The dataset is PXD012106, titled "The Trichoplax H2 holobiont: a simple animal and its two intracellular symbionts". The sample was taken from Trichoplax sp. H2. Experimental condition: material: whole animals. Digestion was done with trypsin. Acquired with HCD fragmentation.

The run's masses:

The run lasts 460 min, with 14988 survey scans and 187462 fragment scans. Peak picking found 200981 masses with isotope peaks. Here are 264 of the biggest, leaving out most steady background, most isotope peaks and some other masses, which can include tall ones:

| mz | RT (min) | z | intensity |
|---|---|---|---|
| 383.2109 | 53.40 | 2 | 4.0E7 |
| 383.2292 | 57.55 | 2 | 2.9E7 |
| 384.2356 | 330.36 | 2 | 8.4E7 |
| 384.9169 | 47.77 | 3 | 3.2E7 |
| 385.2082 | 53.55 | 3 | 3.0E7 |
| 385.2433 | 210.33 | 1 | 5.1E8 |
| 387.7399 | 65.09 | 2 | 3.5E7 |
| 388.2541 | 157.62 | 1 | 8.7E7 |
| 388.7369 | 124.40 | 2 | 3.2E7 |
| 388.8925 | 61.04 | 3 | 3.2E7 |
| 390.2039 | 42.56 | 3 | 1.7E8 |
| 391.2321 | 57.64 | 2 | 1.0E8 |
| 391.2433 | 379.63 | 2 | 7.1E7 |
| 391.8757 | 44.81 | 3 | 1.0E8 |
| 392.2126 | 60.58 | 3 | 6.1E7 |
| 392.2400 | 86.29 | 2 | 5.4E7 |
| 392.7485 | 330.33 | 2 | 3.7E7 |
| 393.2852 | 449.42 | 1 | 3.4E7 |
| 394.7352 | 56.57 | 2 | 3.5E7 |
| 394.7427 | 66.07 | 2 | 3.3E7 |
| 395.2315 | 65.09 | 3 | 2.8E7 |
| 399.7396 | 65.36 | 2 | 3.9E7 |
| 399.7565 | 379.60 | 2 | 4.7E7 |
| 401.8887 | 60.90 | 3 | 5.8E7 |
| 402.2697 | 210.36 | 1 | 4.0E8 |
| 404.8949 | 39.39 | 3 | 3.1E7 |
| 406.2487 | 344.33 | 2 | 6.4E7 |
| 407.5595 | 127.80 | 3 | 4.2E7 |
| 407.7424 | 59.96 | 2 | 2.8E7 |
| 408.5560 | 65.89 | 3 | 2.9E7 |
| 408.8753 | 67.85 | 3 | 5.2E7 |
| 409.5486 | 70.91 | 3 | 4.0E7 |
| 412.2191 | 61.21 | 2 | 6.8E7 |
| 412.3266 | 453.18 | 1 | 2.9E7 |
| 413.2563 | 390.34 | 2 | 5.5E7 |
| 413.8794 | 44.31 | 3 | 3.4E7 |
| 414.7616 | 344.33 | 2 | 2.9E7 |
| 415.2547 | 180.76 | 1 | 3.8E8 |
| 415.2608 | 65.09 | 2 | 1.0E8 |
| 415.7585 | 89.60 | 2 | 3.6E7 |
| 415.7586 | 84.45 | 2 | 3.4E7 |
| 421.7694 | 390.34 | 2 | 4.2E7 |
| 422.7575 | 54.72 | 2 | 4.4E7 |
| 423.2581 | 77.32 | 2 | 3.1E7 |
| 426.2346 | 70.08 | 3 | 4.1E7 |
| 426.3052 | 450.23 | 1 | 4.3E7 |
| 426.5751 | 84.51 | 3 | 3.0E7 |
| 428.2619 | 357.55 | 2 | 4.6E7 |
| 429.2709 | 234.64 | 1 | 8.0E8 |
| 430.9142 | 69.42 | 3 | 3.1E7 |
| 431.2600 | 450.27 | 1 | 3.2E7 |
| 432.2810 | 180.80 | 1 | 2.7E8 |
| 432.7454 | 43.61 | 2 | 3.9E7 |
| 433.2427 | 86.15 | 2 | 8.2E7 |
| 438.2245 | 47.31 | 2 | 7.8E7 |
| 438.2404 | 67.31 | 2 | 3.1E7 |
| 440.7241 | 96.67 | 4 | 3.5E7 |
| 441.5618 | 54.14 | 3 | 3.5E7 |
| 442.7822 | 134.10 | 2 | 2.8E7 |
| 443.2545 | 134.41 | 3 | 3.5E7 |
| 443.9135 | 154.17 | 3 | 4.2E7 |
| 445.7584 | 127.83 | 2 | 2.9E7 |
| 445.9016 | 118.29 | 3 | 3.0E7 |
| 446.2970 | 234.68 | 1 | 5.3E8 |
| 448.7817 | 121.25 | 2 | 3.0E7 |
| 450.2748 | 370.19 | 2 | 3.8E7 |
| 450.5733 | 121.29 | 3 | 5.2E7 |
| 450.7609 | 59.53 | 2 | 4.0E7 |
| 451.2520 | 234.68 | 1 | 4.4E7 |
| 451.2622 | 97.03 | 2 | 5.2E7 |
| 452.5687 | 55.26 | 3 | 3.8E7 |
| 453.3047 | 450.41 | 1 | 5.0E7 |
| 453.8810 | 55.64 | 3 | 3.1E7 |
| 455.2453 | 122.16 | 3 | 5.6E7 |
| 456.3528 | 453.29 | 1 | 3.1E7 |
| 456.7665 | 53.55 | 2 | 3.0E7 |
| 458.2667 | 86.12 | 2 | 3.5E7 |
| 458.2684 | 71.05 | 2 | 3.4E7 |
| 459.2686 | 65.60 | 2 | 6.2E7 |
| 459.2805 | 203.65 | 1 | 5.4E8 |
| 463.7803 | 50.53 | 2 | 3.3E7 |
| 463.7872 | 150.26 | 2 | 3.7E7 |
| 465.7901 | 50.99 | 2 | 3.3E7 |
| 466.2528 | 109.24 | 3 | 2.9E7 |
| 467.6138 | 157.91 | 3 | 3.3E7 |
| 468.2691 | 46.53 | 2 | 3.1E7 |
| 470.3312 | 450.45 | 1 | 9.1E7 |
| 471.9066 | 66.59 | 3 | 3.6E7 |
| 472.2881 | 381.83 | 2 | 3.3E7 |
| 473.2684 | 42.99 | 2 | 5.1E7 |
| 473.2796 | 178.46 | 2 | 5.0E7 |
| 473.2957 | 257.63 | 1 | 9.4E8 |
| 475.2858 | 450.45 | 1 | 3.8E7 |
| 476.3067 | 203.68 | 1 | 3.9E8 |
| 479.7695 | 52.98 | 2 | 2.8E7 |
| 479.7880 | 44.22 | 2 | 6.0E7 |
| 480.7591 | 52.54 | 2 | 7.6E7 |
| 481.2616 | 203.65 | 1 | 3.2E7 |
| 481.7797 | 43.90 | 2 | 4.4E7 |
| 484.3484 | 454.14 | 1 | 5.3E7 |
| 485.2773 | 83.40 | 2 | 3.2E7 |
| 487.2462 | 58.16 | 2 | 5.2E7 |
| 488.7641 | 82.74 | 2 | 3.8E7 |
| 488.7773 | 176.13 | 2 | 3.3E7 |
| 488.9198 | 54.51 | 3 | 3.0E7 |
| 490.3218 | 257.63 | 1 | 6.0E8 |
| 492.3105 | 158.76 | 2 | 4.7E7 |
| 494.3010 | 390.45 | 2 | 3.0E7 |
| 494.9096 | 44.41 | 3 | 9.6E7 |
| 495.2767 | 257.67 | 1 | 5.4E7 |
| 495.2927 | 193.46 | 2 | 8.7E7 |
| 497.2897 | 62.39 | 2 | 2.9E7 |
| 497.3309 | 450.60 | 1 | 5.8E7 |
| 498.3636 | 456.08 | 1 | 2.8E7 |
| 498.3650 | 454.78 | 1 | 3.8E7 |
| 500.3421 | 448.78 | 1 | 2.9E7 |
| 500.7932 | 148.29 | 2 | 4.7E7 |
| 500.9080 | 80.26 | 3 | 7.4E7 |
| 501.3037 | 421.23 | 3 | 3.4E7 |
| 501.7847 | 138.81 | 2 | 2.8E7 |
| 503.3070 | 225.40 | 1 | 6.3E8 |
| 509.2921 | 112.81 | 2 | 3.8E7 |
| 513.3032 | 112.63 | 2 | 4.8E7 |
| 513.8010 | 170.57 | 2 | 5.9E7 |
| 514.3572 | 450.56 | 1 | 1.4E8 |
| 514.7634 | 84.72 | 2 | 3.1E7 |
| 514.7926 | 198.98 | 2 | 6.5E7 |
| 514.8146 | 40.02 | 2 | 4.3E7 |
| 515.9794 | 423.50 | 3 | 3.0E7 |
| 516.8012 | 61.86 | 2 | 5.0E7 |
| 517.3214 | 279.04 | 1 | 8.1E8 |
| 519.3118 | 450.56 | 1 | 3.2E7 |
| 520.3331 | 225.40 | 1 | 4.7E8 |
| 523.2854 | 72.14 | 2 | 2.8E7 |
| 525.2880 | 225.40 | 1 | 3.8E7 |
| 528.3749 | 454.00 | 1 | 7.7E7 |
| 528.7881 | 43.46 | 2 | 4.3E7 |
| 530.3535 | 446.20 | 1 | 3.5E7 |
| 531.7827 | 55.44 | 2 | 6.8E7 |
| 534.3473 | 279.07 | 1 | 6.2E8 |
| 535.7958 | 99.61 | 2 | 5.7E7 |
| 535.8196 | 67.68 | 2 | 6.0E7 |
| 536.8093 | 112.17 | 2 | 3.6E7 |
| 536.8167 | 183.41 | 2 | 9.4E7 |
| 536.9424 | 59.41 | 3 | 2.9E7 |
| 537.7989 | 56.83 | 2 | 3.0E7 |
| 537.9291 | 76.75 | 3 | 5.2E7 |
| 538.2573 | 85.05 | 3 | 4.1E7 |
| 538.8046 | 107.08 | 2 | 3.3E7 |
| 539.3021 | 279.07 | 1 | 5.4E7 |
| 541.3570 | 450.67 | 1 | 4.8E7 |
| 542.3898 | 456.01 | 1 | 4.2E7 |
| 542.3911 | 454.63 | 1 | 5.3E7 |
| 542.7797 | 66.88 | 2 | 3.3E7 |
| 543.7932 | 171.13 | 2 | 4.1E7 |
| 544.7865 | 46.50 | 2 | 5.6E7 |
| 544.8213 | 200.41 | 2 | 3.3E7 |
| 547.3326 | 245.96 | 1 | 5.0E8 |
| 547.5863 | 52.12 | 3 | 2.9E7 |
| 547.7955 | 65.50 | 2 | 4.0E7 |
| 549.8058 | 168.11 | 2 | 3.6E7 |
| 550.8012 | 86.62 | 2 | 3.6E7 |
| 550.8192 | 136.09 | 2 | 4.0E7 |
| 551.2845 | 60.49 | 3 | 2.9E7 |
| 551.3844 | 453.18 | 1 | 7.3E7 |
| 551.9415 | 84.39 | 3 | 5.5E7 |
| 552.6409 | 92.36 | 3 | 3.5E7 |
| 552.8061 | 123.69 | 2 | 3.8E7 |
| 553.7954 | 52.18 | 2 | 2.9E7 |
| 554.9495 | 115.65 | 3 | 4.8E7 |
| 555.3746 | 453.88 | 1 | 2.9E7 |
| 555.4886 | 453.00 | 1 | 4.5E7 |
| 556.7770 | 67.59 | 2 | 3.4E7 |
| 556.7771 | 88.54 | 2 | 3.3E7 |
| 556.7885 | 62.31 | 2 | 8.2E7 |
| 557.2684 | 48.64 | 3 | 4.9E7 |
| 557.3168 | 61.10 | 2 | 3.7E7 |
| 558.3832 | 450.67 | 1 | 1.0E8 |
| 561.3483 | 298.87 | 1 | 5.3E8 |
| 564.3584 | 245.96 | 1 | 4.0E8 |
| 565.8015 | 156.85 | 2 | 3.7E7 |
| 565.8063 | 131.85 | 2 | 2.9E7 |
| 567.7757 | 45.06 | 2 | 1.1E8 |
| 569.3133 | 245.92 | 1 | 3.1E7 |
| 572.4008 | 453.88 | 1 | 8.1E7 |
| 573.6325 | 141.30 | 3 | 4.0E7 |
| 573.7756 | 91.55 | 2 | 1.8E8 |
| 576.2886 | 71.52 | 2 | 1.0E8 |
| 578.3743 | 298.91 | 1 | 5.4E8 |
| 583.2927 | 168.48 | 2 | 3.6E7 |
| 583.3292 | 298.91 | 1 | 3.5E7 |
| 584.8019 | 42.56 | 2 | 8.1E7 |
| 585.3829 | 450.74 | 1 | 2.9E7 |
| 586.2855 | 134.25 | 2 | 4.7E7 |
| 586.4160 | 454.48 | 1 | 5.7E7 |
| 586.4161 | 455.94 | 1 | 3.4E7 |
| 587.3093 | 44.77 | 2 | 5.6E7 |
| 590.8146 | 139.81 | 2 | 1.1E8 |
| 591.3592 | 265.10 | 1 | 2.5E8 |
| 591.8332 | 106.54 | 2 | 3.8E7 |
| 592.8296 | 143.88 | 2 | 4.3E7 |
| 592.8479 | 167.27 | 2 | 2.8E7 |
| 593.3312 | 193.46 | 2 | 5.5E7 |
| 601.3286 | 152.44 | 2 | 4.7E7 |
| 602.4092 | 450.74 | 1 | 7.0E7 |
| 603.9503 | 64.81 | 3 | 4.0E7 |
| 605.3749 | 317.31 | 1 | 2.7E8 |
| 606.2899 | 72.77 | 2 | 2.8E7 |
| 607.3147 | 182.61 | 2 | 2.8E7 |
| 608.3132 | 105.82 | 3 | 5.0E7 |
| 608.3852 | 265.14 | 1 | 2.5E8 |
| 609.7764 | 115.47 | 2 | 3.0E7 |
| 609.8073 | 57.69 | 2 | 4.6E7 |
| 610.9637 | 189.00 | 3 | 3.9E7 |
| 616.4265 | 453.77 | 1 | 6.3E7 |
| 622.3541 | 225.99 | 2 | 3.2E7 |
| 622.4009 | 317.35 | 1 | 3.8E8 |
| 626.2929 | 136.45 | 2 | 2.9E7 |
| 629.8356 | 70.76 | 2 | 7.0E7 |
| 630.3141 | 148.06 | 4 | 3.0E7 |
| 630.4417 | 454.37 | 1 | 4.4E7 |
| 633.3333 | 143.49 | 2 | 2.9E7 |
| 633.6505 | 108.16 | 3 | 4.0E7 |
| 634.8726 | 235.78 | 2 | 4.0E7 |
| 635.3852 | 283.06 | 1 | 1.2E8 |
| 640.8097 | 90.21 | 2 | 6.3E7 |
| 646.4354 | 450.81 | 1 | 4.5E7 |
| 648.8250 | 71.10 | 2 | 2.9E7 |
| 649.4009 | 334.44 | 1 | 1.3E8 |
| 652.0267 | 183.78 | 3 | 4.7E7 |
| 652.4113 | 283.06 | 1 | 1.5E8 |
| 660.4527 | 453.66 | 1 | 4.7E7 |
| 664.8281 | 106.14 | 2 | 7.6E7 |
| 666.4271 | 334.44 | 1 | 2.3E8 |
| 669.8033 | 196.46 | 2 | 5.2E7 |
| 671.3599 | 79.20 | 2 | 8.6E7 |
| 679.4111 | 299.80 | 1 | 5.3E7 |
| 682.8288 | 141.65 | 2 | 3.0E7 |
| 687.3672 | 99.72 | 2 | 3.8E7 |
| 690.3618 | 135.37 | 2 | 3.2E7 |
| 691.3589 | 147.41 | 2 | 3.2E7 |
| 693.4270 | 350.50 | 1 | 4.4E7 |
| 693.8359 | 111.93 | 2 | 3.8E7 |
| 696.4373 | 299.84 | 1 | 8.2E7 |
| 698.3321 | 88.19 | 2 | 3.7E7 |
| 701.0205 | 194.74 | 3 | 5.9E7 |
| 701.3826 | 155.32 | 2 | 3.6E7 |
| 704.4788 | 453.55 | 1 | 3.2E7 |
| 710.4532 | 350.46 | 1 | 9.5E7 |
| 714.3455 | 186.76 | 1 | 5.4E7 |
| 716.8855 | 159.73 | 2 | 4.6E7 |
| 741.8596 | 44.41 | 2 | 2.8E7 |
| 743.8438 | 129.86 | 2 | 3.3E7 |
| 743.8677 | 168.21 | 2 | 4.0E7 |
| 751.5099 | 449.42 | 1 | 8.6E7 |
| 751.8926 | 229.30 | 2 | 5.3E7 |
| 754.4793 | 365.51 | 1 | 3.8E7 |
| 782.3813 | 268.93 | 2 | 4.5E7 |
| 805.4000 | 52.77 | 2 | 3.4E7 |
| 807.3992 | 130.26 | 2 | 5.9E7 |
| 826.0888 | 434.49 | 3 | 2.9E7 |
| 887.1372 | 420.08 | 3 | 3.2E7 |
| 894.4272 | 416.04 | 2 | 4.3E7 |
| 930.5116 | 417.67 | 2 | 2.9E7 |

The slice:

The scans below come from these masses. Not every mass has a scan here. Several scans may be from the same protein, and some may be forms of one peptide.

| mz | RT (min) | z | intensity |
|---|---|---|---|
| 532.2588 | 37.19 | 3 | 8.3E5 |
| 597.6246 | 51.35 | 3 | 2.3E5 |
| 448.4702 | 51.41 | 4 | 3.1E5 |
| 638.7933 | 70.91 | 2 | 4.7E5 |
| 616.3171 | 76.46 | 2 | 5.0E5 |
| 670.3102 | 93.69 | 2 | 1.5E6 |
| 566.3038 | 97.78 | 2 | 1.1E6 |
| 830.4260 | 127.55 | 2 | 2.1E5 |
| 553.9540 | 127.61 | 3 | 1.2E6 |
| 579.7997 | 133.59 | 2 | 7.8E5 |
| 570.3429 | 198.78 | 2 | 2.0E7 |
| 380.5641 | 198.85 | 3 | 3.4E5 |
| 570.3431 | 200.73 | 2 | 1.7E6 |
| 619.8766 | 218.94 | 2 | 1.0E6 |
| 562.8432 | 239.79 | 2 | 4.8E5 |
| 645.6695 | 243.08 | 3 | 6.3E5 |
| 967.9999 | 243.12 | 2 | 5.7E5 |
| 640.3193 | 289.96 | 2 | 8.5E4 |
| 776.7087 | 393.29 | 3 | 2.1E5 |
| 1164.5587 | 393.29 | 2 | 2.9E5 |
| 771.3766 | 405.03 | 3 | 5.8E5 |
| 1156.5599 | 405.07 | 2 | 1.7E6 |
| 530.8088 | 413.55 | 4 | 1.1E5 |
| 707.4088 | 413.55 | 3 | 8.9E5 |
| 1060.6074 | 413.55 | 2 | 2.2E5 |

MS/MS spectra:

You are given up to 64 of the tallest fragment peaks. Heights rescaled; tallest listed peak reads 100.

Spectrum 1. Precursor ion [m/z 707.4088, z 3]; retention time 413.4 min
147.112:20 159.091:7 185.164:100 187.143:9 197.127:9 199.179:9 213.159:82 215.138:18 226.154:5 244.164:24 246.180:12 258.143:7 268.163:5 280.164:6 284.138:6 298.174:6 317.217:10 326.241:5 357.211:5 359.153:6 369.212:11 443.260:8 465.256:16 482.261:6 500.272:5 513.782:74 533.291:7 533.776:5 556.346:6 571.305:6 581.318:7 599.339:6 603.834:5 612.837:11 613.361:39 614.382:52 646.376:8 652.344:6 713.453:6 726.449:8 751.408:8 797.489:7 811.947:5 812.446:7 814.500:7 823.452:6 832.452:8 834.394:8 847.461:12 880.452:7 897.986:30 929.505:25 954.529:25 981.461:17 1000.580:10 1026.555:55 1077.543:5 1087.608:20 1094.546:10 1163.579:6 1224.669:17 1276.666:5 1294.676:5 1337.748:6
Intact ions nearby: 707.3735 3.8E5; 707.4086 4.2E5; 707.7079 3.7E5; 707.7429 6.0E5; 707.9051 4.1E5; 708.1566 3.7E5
Annotation: 147.11 y1+ +K, 246.18 y2+ +V, 317.22 y3+ +A, 614.38 y6+ +PSL, 713.45 y7+ +V, 814.50 y8+ +T, 1000.58 y9+ +W, 1087.61 y10+ +S, 1224.67 y11+ +H, 612.84 y11++, 1337.75 y12+ +L, 811.95 y15++ +ADV, 847.46 y16++ +A, 897.99 y17++ +T, 954.53 y18++ +I, 213.16 b2+ +VL, 326.24 b3+ +I, 603.83 y11-H2O++, 185.16 a2+, 187.14 internal IT-CO, 197.13 internal VP, 215.14 internal IT, 280.16 internal TVP-H2O, 298.17 internal TVP, 359.15 internal TAAD, 369.21 internal PSLA, 159.09 immonium W, 812.45 y15++ isotope
Top candidate: VLITAADVLHSWTVPSLAVK [high]
Source protein: Cytochrome c oxidase subunit 2 (cox2, Q1AGW4, Trichoplax adhaerens)
Apparently also in the isolation window: LKDFSENFLPPWLSAVEK (3+, m/z 707.37): 357.21 b3+, 533.29 y5+, 646.38 y6+, 832.45 y7+, 834.39 b7+, 929.51 y8+, 981.46 b8+, 1026.56 y9+, 1094.55 b9+

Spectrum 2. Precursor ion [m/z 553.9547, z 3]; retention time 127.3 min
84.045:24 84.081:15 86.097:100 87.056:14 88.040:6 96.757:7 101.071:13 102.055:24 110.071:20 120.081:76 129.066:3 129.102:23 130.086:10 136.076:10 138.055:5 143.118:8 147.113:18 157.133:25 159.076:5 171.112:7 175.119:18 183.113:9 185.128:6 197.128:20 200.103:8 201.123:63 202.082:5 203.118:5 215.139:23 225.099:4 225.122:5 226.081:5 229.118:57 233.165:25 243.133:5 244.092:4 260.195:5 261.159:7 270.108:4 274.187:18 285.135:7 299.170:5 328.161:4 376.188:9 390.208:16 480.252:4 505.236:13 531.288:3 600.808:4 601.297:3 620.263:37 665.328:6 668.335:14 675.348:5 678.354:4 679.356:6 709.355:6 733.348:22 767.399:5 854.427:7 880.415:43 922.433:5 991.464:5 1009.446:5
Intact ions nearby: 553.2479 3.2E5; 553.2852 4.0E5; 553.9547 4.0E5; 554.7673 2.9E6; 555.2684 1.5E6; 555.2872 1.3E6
Annotation: 175.12 y1+ +R, 480.25 y4+ +TFG, 668.34 y6+ +ST, 767.40 y7+ +V, 854.43 y8+ +S, 709.36 y13++, 243.13 b2+ +EL, 600.81 y11-H2O++, 601.30 y11-NH3++, 665.33 y12-NH3++, 225.12 b2-H2O+, 102.06 a1+, 215.14 a2+, 328.16 internal AQQ, 84.05 immonium E-H2O, 86.10 immonium L/I, 101.07 immonium Q, 110.07 immonium H, 120.08 immonium F
Top candidate: ELAQQVHSVSTTFGR [fairly high]
Source protein: RNA helicase (TRIADDRAFT_63563, B3RIS6, Trichoplax adhaerens)

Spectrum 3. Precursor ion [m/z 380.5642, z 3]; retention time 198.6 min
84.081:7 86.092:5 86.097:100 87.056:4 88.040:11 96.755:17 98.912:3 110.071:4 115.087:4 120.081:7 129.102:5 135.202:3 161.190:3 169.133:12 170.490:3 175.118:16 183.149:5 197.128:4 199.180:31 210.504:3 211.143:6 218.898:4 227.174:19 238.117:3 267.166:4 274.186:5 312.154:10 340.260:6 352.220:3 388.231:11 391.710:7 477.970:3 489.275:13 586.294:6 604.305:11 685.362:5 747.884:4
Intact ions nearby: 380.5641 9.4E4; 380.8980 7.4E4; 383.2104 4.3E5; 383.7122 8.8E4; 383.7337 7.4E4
Annotation: 175.12 y1+ +R, 274.19 y2+ +V, 388.23 y3+ +N, 489.28 y4+ +T, 604.31 y5+ +D, 227.17 b2+ +LI, 340.26 b3+ +L, 586.29 y5-H2O+, 685.36 y6-H2O+, 391.71 y7-H2O++, 199.18 a2+, 169.13 internal PV-CO, 183.15 internal LP-CO, 197.13 internal PV, 211.14 internal LP, 312.15 internal PVD, 86.10 immonium L/I, 87.06 immonium N, 88.04 immonium D
Top candidate: LILPVDTNVR [high]
Source protein: Cytochrome c oxidase subunit 2 (cox2, Q1AGW4, Trichoplax adhaerens)

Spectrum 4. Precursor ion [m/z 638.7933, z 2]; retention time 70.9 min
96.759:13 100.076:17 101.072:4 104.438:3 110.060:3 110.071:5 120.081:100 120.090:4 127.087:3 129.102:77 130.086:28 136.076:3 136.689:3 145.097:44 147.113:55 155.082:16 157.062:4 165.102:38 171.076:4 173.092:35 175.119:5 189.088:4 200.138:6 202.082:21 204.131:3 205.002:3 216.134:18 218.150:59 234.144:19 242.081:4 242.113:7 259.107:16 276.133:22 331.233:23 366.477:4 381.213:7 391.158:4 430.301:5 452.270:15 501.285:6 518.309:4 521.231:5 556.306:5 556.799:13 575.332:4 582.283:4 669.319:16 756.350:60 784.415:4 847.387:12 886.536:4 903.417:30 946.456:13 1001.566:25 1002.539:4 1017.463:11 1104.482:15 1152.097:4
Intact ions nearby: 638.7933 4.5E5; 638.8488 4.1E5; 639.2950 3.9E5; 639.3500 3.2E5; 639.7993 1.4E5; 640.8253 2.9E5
Annotation: 147.11 y1+ +K, 234.14 y2+ +S, 381.21 y3+ +F, 582.28 y5+ +NS, 669.32 y6+ +S, 756.35 y7+ +S, 903.42 y8+ +F, 1017.46 y9+ +N, 173.09 b2+ +AT, 521.23 b5+ +SNF, 129.10 y1-H2O+, 130.09 y1-NH3+, 216.13 y2-H2O+, 155.08 b2-H2O+, 242.11 b3-H2O+, 145.10 a2+, 171.08 internal TS-H2O, 189.09 internal TS, 202.08 internal SN, 120.08 immonium F
Top candidate: ATSNFSSNSFSK [high]
Source protein: RNA helicase (TRIADDRAFT_63563, B3RIS6, Trichoplax adhaerens)
Apparently also in the isolation window: FQDDKNVVIAK (2+, m/z 638.85): 218.15 y2+, 276.13 b2+, 331.23 y3+, 391.16 b3+, 430.30 y4+, 847.39 b7+, 886.54 y8+, 946.46 b8+, 1001.57 y9+

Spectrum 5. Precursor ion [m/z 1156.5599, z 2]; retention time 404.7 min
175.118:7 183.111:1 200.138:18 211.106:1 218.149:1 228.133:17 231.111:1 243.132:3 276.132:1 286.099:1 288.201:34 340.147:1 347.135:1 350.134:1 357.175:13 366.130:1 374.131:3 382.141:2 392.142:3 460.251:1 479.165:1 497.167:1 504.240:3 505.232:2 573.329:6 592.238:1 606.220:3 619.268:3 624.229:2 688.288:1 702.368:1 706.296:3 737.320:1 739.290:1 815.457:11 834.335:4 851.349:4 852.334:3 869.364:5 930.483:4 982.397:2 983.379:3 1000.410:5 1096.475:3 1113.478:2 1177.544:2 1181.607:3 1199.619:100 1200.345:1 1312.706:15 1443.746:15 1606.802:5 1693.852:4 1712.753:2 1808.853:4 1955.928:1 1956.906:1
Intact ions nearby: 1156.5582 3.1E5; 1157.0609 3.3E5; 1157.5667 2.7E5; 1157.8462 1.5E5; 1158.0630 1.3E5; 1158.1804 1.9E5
Annotation: 175.12 y1+ +R, 288.20 y2+ +L, 460.25 y4+ +GD, 573.33 y5+ +L, 702.37 y6+ +E, 815.46 y7+ +L, 930.48 y8+ +D, 1199.62 y11+ +PTA, 1312.71 y12+ +I, 1443.75 y13+ +M, 1606.80 y14+ +Y, 1693.85 y15+ +S, 1808.85 y16+ +D, 1955.93 y17+ +F, 228.13 b2+ +NI, 357.18 b3+ +E, 504.24 b4+ +F, 619.27 b5+ +D, 706.30 b6+ +S, 869.36 b7+ +Y, 1000.41 b8+ +M, 1113.48 b9+ +I, 1181.61 y11-H2O+, 211.11 b2-NH3+, 340.15 b3-NH3+, 688.29 b6-H2O+, 851.35 b7-H2O+, 852.33 b7-NH3+, 982.40 b8-H2O+, 983.38 b8-NH3+, 200.14 a2+, 243.13 internal IE, 350.13 internal FDS, 366.13 internal DSY, 374.13 internal EFD-H2O, 382.14 internal SYM, 392.14 internal EFD, 497.17 internal DSYM
Top candidate: NIEFDSYMIPTADLELGDLR [high]
Source protein: Cytochrome c oxidase subunit 2 (cox2, Q1AGW4, Trichoplax adhaerens)

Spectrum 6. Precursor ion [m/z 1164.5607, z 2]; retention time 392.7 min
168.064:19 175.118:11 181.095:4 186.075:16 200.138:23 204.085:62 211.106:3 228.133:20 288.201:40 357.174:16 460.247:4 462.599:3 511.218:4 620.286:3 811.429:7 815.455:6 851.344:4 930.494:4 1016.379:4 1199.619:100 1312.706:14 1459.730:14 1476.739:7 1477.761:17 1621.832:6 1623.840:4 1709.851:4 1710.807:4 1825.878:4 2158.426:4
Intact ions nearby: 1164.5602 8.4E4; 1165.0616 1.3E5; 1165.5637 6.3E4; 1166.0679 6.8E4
Relative to scan 5, this peptide measures about 16.00 Da heavier. Shared peaks include scan 5's b3+, y1+, y2+, y4+, y7+, y8+, y11+ and y12+. Shifted by that mass: scan 5's y13+ to 1459.73, y15+ to 1709.85.
Annotation: 175.12 y1+ +R, 288.20 y2+ +L, 460.25 y4+ +GD, 815.46 y7+ +LEL, 930.49 y8+ +D, 1199.62 y11+ +PTA, 1312.71 y12+ +I, 1459.73 y13+ +M[Oxidation], 1709.85 y15+ +SY, 228.13 b2+ +NI, 357.17 b3+ +E, 1016.38 b8+, 211.11 b2-NH3+, 851.34 b7-H2O+, 200.14 a2+, 511.22 internal SYM[Oxidation]I
Top candidate: NIEFDSYM[Oxidation]IPTADLELGDLR [high]
Source protein: Cytochrome c oxidase subunit 2 (cox2, Q1AGW4, Trichoplax adhaerens)

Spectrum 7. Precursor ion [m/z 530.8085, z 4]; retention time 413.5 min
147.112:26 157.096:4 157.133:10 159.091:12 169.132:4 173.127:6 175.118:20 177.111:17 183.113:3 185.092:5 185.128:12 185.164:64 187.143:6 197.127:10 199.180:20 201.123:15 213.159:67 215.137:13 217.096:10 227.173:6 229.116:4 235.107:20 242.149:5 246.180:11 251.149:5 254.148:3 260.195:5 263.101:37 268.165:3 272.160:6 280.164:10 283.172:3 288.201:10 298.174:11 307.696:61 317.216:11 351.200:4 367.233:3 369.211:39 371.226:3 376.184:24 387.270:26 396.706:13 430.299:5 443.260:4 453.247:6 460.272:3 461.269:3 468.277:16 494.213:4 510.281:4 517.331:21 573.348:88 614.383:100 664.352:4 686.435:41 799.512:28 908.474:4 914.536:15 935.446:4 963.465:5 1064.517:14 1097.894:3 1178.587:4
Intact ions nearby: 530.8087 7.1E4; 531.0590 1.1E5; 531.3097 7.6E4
The same neutral mass as scan 1, in a different charge state and at about the same time. Shared peaks include scan 1's b2+, y1+, y2+, y3+ and y6+.
Annotation: 147.11 y1+ +K, 246.18 y2+ +V, 317.22 y3+ +A, 430.30 y4+ +L, 517.33 y5+ +S, 614.38 y6+ +P, 307.70 y6++, 213.16 b2+ +VL, 185.16 a2+, 254.15 internal SLA-H2O, 272.16 internal SLA, 280.16 internal TVP-H2O, 298.17 internal TVP, 369.21 internal PSLA, 371.23 internal SLAV, 468.28 internal PSLAV, 159.09 immonium W
Top candidate: VLITAADVLHSWTVPSLAVK [fairly high]
Source protein: Cytochrome c oxidase subunit 2 (cox2, Q1AGW4, Trichoplax adhaerens)

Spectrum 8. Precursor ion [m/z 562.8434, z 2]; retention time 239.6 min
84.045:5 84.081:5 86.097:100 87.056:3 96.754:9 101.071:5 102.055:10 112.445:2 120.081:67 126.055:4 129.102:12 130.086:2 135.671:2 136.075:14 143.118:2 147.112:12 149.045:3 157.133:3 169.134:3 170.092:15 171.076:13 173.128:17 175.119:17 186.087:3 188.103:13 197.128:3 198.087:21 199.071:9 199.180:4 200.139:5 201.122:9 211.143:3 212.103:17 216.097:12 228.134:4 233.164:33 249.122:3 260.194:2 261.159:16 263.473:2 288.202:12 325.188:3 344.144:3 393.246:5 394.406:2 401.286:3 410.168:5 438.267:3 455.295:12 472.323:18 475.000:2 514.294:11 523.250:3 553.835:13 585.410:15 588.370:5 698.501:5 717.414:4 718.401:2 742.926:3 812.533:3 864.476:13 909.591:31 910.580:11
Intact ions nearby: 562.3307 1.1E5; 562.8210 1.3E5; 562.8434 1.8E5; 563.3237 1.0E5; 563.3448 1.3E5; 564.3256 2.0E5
Annotation: 175.12 y1+ +R, 288.20 y2+ +L, 401.29 y3+ +L, 472.32 y4+ +A, 585.41 y5+ +I, 812.53 y7+ +NL, 909.59 y8+ +P, 455.30 y8++, 216.10 b2+ +QS, 198.09 b2-H2O+, 199.07 b2-NH3+, 410.17 b4-NH3+, 523.25 b5-NH3+, 101.07 a1+, 188.10 a2+, 553.84 precursor-H2O++, 200.14 internal NL-CO, 212.10 internal PN, 228.13 internal NL, 325.19 internal PNL, 438.27 internal PNLI, 84.05 immonium Q-NH3, 86.10 immonium L/I, 87.06 immonium N
Top candidate: QSPNLIALLR [high]
Source protein: RNA helicase (TRIADDRAFT_63563, B3RIS6, Trichoplax adhaerens)

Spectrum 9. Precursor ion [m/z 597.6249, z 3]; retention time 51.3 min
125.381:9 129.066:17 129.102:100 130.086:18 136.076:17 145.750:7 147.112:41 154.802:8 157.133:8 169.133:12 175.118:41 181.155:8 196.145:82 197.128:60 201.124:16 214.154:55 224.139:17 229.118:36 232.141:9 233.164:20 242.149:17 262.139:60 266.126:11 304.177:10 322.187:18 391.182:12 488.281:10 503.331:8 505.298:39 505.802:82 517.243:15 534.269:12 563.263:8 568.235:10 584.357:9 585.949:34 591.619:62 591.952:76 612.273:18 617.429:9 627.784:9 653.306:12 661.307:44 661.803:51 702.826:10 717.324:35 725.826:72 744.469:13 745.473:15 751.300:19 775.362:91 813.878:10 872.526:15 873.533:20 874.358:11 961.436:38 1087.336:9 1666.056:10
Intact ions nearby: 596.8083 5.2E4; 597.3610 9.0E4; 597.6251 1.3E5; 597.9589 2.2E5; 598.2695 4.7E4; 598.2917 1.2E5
Annotation: 147.11 y1+ +K, 262.14 y2+ +D, 391.18 y3+ +E, 661.31 y10++, 725.83 y11++ +E, 775.36 y12++ +V, 517.24 y12+++, 242.15 b2+ +QI, 129.10 y1-H2O+, 130.09 y1-NH3+, 224.14 b2-H2O+, 813.88 b13-H2O++, 214.15 a2+, 591.62 precursor-H2O+++, 591.95 precursor-NH3+++, 661.80 y10++ isotope
Top candidate: QIVEVC[Carbamidomethyl]REEEKEDK [fairly high]
Source protein: RNA helicase (TRIADDRAFT_63563, B3RIS6, Trichoplax adhaerens)

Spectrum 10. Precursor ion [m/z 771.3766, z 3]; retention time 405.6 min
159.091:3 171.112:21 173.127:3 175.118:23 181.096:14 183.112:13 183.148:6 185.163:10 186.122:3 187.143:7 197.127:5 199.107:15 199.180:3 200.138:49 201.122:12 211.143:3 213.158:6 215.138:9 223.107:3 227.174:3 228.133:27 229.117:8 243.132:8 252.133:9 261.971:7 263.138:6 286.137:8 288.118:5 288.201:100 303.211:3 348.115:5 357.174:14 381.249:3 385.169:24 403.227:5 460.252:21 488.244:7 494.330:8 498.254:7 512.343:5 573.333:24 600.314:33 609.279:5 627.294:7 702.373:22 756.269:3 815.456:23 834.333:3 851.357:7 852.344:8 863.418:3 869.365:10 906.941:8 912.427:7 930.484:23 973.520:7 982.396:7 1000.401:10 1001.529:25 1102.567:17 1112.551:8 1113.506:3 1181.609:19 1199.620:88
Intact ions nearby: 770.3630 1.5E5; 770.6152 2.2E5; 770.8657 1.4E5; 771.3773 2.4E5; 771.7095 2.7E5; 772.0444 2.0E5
The same neutral mass as scan 5, at another charge. Recurring here: scan 5's y1+, y2+, y4+, y5+, y6+, y7+, y8+ and y11+.
Annotation: 175.12 y1+ +R, 288.20 y2+ +L, 403.23 y3+ +D, 460.25 y4+ +G, 573.33 y5+ +L, 702.37 y6+ +E, 815.46 y7+ +L, 930.48 y8+ +D, 1001.53 y9+ +A, 1102.57 y10+ +T, 1199.62 y11+ +P, 600.31 y11++, 228.13 b2+ +NI, 357.17 b3+ +E, 869.37 b7+, 1000.40 b8+ +M, 1181.61 y11-H2O+, 851.36 b7-H2O+, 852.34 b7-NH3+, 982.40 b8-H2O+, 200.14 a2+, 171.11 internal LG, 181.10 internal PT-H2O, 183.15 internal IP-CO, 199.11 internal PT, 201.12 internal DL-CO, 211.14 internal IP, 215.14 internal IE-CO, 229.12 internal DL, 243.13 internal IE, 286.14 internal LGD, 288.12 internal TAD, 385.17 internal PTAD, 498.25 internal PTADL, 627.29 internal PTADLE
Top candidate: NIEFDSYMIPTADLELGDLR [high]
Source protein: Cytochrome c oxidase subunit 2 (cox2, Q1AGW4, Trichoplax adhaerens)

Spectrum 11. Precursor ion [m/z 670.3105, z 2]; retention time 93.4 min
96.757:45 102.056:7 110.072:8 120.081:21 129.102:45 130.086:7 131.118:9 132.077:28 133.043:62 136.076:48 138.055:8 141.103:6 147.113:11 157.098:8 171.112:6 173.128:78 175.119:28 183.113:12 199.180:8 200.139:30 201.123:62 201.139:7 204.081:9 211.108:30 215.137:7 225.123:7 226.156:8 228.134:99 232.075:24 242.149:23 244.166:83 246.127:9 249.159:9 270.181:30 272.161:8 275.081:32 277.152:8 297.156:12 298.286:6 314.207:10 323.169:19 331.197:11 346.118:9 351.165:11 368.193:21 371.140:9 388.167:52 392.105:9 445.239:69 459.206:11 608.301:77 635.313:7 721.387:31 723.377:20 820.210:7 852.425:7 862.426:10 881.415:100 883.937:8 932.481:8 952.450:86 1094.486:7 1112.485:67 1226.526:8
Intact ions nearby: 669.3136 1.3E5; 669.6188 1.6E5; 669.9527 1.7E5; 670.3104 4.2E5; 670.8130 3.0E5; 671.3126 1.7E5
Annotation: 147.11 y1+ +K, 244.17 y2+ +P, 331.20 y3+ +S, 445.24 y5+ +GG, 608.30 y6+ +Y, 721.39 y7+ +I, 881.42 y8+ +C[Carbamidomethyl], 952.45 y9+ +A, 1112.49 y10+ +C[Carbamidomethyl], 1226.53 y11+ +N, 228.13 b2+ +IN, 388.17 b3+ +C[Carbamidomethyl], 459.21 b4+ +A, 129.10 y1-H2O+, 130.09 y1-NH3+, 226.16 y2-H2O+, 211.11 b2-NH3+, 371.14 b3-NH3+, 200.14 a2+, 204.08 internal C[Carbamidomethyl]A-CO, 232.08 internal C[Carbamidomethyl]A, 249.16 internal IY-CO, 275.08 internal NC[Carbamidomethyl], 277.15 internal IY, 346.12 internal NC[Carbamidomethyl]A, 392.11 internal C[Carbamidomethyl]AC[Carbamidomethyl], 133.04 immonium C(cam), 136.08 immonium Y
Top candidate: INC[Carbamidomethyl]AC[Carbamidomethyl]IYGGSPK [high]
Source protein: RNA helicase (TRIADDRAFT_63563, B3RIS6, Trichoplax adhaerens)

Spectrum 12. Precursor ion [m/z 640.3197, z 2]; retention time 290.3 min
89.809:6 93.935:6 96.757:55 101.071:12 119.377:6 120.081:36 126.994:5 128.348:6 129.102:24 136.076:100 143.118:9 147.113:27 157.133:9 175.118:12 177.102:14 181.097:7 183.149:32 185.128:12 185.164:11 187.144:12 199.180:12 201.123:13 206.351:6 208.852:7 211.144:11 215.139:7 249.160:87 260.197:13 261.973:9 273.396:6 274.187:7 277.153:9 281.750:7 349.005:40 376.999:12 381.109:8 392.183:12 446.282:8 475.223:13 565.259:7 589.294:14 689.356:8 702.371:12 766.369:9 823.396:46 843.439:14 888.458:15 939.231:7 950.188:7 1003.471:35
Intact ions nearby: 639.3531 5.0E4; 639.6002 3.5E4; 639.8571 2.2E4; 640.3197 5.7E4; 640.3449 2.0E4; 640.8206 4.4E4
Annotation: 589.29 y5+, 702.37 y6+ +I, 888.46 y7+ +W, 1003.47 y8+ +D, 277.15 b2+ +YI, 392.18 b3+ +D, 249.16 a2+, 136.08 immonium Y
Top candidate: YIDWIGREDL [fairly high]
Source protein: Cytochrome c oxidase subunit 2 (cox2, Q1AGW4, Trichoplax adhaerens)

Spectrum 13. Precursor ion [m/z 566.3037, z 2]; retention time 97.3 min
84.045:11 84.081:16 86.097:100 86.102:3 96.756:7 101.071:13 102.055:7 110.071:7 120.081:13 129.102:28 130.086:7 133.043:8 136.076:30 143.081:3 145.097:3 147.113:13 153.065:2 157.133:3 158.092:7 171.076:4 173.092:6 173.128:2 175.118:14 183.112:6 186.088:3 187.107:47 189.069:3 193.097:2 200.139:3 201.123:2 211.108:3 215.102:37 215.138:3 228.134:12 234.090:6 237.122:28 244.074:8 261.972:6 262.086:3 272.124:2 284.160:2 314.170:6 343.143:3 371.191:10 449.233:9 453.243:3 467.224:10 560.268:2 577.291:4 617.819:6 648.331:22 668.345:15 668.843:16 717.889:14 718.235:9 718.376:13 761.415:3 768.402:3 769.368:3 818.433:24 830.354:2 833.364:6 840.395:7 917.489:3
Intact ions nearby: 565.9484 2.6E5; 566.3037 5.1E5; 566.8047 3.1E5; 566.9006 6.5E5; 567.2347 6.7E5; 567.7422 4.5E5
Annotation: 147.11 y1+ +K, 449.23 y5+, 577.29 y6+ +Q, 648.33 y7+ +A, 761.42 y8+ +I, 818.43 y9+ +G, 215.10 b2+ +DV, 314.17 b3+ +V, 371.19 b4+ +G, 129.10 y1-H2O+, 130.09 y1-NH3+, 560.27 y6-NH3+, 187.11 a2+, 84.05 immonium Q-NH3, 84.08 immonium K-NH3, 86.10 immonium L/I, 101.07 immonium Q
Top candidate: DVVGIAQTGSGK [high]
Source protein: RNA helicase (TRIADDRAFT_63563, B3RIS6, Trichoplax adhaerens)

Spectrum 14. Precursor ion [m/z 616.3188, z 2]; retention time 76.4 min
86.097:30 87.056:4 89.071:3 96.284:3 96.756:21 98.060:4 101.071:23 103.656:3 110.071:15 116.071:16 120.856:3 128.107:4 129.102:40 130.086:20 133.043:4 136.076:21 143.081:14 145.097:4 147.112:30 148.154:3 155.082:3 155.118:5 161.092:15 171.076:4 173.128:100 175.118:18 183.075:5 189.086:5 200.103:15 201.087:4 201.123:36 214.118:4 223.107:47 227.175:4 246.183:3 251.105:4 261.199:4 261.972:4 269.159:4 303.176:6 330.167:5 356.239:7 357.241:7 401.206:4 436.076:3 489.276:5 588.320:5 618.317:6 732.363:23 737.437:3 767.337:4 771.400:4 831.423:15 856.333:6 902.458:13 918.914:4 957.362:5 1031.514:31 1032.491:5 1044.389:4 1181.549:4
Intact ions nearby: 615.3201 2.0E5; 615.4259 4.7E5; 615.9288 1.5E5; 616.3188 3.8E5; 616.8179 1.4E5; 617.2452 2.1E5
Annotation: 175.12 y1+ +R, 489.28 y4+ +SNL, 618.32 y5+ +E, 732.36 y6+ +N, 831.42 y7+ +V, 902.46 y8+ +A, 1031.51 y9+ +E, 201.12 b2+ +TV, 330.17 b3+ +E, 401.21 b4+ +A, 173.13 a2+, 86.10 immonium L/I, 87.06 immonium N
Top candidate: TVEAVNESNLR [high]
Source protein: Cytochrome b5 heme-binding domain-containing protein (TRIADDRAFT_36979, B3RLV7, Trichoplax adhaerens)

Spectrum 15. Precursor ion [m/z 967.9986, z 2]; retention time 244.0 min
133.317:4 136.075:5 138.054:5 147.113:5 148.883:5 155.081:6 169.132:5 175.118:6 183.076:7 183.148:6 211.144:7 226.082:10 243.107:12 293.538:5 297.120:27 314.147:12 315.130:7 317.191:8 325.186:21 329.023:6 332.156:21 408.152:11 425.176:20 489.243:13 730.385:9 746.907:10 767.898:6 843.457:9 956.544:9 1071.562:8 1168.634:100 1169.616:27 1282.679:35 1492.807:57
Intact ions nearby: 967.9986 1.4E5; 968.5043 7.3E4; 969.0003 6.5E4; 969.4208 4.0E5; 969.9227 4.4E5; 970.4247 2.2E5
Annotation: 175.12 y1+ +R, 317.19 y3+ +AA, 489.24 y5+ +GD, 730.39 y7+ +QL, 843.46 y8+ +I, 956.54 y9+ +L, 1071.56 y10+ +D, 1168.63 y11+ +P, 1282.68 y12+ +N, 1492.81 y14+ +PI, 746.91 y14++, 315.13 b3+ +EAN, 183.08 b2-H2O+, 297.12 b3-H2O+, 425.18 b4-H2O+, 183.15 internal PI-CO, 211.14 internal PI, 243.11 internal NQ, 314.15 internal ANQ, 325.19 internal PIN
Top candidate: EANQPINPDLIQLGDAAR [high]
Source protein: RNA helicase (TRIADDRAFT_63563, B3RIS6, Trichoplax adhaerens)

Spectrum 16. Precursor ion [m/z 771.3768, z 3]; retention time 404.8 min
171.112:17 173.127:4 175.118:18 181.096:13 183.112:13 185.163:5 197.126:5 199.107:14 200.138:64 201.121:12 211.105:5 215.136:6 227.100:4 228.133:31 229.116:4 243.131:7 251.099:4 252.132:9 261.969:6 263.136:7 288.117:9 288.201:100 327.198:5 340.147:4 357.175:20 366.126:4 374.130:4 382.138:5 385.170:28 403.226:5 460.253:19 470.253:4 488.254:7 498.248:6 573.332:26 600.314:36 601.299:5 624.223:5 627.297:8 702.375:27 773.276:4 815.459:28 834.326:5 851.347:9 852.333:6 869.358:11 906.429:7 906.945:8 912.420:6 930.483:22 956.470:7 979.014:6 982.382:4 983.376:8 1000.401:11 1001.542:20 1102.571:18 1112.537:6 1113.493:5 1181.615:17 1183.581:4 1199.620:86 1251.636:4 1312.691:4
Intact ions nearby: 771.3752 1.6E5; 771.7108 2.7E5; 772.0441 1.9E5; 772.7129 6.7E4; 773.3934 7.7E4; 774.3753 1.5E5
Same precursor as scan 10. Shared peaks include that scan's y4+, y5+, y6+, y7+, y8+, y10+, y11+ and y11++.
Annotation: 175.12 y1+ +R, 288.20 y2+ +L, 403.23 y3+ +D, 460.25 y4+ +G, 573.33 y5+ +L, 702.38 y6+ +E, 815.46 y7+ +L, 930.48 y8+ +D, 1102.57 y10+ +TA, 1199.62 y11+ +P, 600.31 y11++, 228.13 b2+ +NI, 357.18 b3+ +E, 869.36 b7+, 1000.40 b8+ +M, 1113.49 b9+ +I, 1181.62 y11-H2O+, 211.11 b2-NH3+, 340.15 b3-NH3+, 851.35 b7-H2O+, 852.33 b7-NH3+, 982.38 b8-H2O+, 983.38 b8-NH3+, 200.14 a2+, 171.11 internal LG, 181.10 internal PT-H2O, 199.11 internal PT, 201.12 internal DL-CO, 215.14 internal IE-CO, 229.12 internal DL, 243.13 internal IE, 251.10 internal SY, 288.12 internal TAD, 366.13 internal DSY, 385.17 internal PTAD, 627.30 internal PTADLE
Top candidate: NIEFDSYMIPTADLELGDLR [high]
Source protein: Cytochrome c oxidase subunit 2 (cox2, Q1AGW4, Trichoplax adhaerens)

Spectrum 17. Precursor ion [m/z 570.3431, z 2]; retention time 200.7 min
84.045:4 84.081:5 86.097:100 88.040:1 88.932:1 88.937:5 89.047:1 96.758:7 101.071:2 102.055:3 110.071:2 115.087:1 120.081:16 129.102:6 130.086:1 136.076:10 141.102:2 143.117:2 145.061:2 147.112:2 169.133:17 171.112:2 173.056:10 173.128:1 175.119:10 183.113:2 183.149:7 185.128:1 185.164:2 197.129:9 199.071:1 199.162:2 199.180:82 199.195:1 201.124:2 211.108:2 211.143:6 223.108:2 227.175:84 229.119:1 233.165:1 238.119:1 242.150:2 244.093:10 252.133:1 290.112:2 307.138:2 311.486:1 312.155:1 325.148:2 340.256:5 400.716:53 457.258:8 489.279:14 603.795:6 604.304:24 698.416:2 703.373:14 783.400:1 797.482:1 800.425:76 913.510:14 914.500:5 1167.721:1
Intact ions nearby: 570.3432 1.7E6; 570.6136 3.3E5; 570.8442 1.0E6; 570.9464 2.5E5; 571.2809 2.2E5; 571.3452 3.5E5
The same neutral mass as scan 3, at another charge, but 2 min later. The peaks in common include scan 3's b2+, b3+, y1+, y4+ and y5+.
Annotation: 175.12 y1+ +R, 489.28 y4+ +TNV, 604.30 y5+ +D, 703.37 y6+ +V, 800.43 y7+ +P, 400.72 y7++, 913.51 y8+ +L, 457.26 y8++, 227.18 b2+ +LI, 340.26 b3+ +L, 783.40 y7-NH3+, 199.18 a2+, 169.13 internal PV-CO, 183.15 internal LP-CO, 197.13 internal PV, 211.14 internal LP, 312.16 internal PVD, 86.10 immonium L/I, 88.04 immonium D
Top candidate: LILPVDTNVR [high]
Source protein: Cytochrome c oxidase subunit 2 (cox2, Q1AGW4, Trichoplax adhaerens)

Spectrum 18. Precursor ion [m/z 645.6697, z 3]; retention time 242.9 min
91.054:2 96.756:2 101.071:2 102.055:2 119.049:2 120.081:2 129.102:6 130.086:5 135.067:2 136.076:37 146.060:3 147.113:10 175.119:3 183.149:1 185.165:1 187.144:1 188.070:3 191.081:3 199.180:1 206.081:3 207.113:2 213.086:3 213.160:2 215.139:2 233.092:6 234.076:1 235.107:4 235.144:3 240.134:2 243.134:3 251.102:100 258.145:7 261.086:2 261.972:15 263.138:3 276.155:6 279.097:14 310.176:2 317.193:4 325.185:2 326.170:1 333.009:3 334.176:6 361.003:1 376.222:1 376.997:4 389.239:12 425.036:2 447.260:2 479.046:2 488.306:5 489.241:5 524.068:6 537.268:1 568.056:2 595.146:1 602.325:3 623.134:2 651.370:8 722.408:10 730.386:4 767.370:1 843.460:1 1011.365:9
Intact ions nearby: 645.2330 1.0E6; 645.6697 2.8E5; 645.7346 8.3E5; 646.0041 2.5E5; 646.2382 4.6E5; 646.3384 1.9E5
Same neutral mass as scan 15, at another charge. Recurring here: scan 15's y1+, y3+, y5+, y7+ and y8+.
Annotation: 175.12 y1+ +R, 317.19 y3+ +AA, 489.24 y5+ +GD, 602.33 y6+ +L, 730.39 y7+ +Q, 843.46 y8+ +I, 767.37 b7+, 102.06 a1+, 101.07 immonium Q
Top candidate: EANQPINPDLIQLGDAAR [fairly high]
Source protein: RNA helicase (TRIADDRAFT_63563, B3RIS6, Trichoplax adhaerens)

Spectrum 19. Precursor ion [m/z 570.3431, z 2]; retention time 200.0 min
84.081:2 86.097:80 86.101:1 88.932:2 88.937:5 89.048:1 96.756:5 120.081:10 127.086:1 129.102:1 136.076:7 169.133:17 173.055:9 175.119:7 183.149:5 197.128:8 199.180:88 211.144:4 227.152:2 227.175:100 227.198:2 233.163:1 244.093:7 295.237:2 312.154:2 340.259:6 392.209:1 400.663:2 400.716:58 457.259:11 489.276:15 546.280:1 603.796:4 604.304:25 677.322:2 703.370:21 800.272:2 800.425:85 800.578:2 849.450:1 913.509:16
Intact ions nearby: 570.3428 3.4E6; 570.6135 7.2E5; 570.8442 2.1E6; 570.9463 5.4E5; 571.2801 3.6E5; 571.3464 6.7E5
The same precursor as scan 17. The peaks in common include that scan's y1+, y4+, y5+, y6+, y7+, y7++, y8+ and y8++.
Annotation: 175.12 y1+ +R, 489.28 y4+ +TNV, 604.30 y5+ +D, 703.37 y6+ +V, 800.43 y7+ +P, 400.72 y7++, 913.51 y8+ +L, 457.26 y8++, 227.18 b2+ +LI, 340.26 b3+ +L, 199.18 a2+, 169.13 internal PV-CO, 183.15 internal LP-CO, 197.13 internal PV, 211.14 internal LP, 312.15 internal PVD, 86.10 immonium L/I
Top candidate: LILPVDTNVR [high]
Source protein: Cytochrome c oxidase subunit 2 (cox2, Q1AGW4, Trichoplax adhaerens)

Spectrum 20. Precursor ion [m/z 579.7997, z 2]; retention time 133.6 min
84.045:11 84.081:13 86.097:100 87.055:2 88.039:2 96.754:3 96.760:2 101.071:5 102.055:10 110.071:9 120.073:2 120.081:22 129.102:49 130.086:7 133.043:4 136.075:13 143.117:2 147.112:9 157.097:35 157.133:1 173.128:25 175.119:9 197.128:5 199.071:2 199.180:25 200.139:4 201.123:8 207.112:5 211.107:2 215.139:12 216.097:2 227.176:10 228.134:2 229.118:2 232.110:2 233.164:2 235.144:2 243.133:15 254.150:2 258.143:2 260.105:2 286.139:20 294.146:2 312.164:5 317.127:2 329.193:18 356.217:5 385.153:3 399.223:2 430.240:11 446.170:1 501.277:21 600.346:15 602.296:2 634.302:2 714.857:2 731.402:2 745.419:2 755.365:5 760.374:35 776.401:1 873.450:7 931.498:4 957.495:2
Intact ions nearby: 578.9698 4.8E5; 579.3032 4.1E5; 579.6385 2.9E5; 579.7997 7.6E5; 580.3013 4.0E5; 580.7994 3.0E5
Annotation: 175.12 y1+ +R, 329.19 y3+ +PG, 430.24 y4+ +T, 501.28 y5+ +A, 600.35 y6+ +V, 760.37 y7+ +C[Carbamidomethyl], 157.10 b2+ +GV, 286.14 b3+ +E, 399.22 b4+ +I, 312.16 y3-NH3+, 129.10 a2+, 258.14 a3+, 201.12 internal VE-CO, 211.11 internal VE-H2O, 215.14 internal EI-CO, 229.12 internal VE, 232.11 internal C[Carbamidomethyl]V-CO, 243.13 internal EI, 260.11 internal C[Carbamidomethyl]V, 84.05 immonium E-H2O, 86.10 immonium L/I, 102.06 immonium E, 133.04 immonium C(cam)
Top candidate: GVEIC[Carbamidomethyl]VATPGR [high]
Source protein: RNA helicase (TRIADDRAFT_63563, B3RIS6, Trichoplax adhaerens)

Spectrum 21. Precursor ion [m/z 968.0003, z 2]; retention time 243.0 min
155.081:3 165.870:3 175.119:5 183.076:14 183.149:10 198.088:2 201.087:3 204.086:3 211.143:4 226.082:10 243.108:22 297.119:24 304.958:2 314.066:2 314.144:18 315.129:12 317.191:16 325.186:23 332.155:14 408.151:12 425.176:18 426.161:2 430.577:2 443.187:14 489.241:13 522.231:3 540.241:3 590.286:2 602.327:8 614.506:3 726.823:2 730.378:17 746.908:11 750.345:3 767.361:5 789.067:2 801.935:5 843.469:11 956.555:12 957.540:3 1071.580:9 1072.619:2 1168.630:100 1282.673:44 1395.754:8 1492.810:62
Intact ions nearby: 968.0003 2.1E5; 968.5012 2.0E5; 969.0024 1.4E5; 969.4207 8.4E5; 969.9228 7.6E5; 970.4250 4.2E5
Same neutral mass as scan 18, at another charge and at about the same time. The peaks in common include scan 18's b7+, y1+, y3+, y5+, y6+, y7+ and y8+.
Annotation: 175.12 y1+ +R, 317.19 y3+ +AA, 489.24 y5+ +GD, 602.33 y6+ +L, 730.38 y7+ +Q, 843.47 y8+ +I, 956.56 y9+ +L, 1071.58 y10+ +D, 1168.63 y11+ +P, 1282.67 y12+ +N, 1395.75 y13+ +I, 1492.81 y14+ +P, 746.91 y14++, 201.09 b2+ +EA, 315.13 b3+ +N, 443.19 b4+ +Q, 540.24 b5+ +P, 767.36 b7+ +IN, 801.94 y15-H2O++, 183.08 b2-H2O+, 297.12 b3-H2O+, 425.18 b4-H2O+, 426.16 b4-NH3+, 522.23 b5-H2O+, 750.35 b7-NH3+, 183.15 internal PI-CO, 211.14 internal PI, 243.11 internal NQ, 314.14 internal ANQ, 325.19 internal PIN
Top candidate: EANQPINPDLIQLGDAAR [high]
Source protein: RNA helicase (TRIADDRAFT_63563, B3RIS6, Trichoplax adhaerens)

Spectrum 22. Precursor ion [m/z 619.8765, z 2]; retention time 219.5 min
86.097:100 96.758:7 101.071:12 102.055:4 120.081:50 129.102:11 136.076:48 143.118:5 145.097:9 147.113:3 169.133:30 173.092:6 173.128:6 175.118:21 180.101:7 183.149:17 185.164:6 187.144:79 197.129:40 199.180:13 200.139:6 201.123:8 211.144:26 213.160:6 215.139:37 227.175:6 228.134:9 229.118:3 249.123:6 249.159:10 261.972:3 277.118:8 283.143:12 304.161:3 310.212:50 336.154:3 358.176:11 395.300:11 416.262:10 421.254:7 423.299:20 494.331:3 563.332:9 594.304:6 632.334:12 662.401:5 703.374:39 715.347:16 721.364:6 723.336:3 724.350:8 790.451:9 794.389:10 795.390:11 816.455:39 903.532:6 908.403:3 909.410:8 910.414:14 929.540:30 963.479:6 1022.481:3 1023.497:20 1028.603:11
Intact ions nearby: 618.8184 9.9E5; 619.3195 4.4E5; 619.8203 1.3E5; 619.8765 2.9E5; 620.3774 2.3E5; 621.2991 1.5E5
Annotation: 175.12 y1+ +R, 416.26 y4+ +VAA, 632.33 y6+ +TD, 703.37 y7+ +A, 816.46 y8+ +I, 929.54 y9+ +L, 1028.60 y10+ +V, 563.33 y11++ +P, 211.14 b2+ +IP, 310.21 b3+ +V, 423.30 b4+ +L, 183.15 a2+, 395.30 a4+, 494.33 internal PVLIA, 86.10 immonium L/I
Top candidate: IPVLIATDVAAR [high]
Source protein: RNA helicase (TRIADDRAFT_63563, B3RIS6, Trichoplax adhaerens)

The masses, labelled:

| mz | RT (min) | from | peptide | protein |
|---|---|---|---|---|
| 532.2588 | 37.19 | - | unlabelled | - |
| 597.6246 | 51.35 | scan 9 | QIVEVC[Carbamidomethyl]REEEKEDK | RNA helicase (B3RIS6) |
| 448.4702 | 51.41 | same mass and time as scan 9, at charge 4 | QIVEVC[Carbamidomethyl]REEEKEDK | RNA helicase (B3RIS6) |
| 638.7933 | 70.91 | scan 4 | ATSNFSSNSFSK | RNA helicase (B3RIS6) |
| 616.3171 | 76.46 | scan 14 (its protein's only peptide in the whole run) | TVEAVNESNLR | Cytochrome b5 heme-binding domain-containing protein (B3RLV7) (rests on one peptide) |
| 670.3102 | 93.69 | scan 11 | INC[Carbamidomethyl]AC[Carbamidomethyl]IYGGSPK | RNA helicase (B3RIS6) |
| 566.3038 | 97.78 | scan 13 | DVVGIAQTGSGK | RNA helicase (B3RIS6) |
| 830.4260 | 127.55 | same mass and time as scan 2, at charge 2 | ELAQQVHSVSTTFGR | RNA helicase (B3RIS6) |
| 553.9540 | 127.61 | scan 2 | ELAQQVHSVSTTFGR | RNA helicase (B3RIS6) |
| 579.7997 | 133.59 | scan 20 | GVEIC[Carbamidomethyl]VATPGR | RNA helicase (B3RIS6) |
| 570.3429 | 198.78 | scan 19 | LILPVDTNVR | cox2 |
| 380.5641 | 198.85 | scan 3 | LILPVDTNVR | cox2 |
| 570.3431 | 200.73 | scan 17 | LILPVDTNVR | cox2 |
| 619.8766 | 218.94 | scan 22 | IPVLIATDVAAR | RNA helicase (B3RIS6) |
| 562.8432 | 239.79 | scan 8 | QSPNLIALLR | RNA helicase (B3RIS6) |
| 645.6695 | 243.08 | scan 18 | EANQPINPDLIQLGDAAR | RNA helicase (B3RIS6) |
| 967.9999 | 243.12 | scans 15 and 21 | EANQPINPDLIQLGDAAR | RNA helicase (B3RIS6) |
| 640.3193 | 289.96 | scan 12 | YIDWIGREDL | cox2 |
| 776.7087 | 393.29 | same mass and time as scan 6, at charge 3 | NIEFDSYM[Oxidation]IPTADLELGDLR | cox2 |
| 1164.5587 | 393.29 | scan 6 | NIEFDSYM[Oxidation]IPTADLELGDLR | cox2 |
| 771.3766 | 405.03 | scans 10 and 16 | NIEFDSYMIPTADLELGDLR | cox2 |
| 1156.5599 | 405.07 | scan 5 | NIEFDSYMIPTADLELGDLR | cox2 |
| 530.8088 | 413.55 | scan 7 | VLITAADVLHSWTVPSLAVK | cox2 |
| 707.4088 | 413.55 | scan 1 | VLITAADVLHSWTVPSLAVK | cox2 |
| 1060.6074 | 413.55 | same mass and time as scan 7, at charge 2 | VLITAADVLHSWTVPSLAVK | cox2 |

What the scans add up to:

- Scans 1, 3, 5, 6, 7, 10, 12, 16, 17 and 19: 4 peptides of Cytochrome c oxidase subunit 2 (cox2, Q1AGW4, Trichoplax adhaerens). These scans cover residues 136-155, 163-192 and 240-249 of its 249 residues.
- Scans 2, 4, 8, 9, 11, 13, 15, 18, 20, 21 and 22: 9 peptides of RNA helicase (TRIADDRAFT_63563, B3RIS6, Trichoplax adhaerens). These scans cover residues 118-129, 163-177, 181-192, 202-212, 300-313, 377-388, 437-464 and 521-532 of its 654 residues.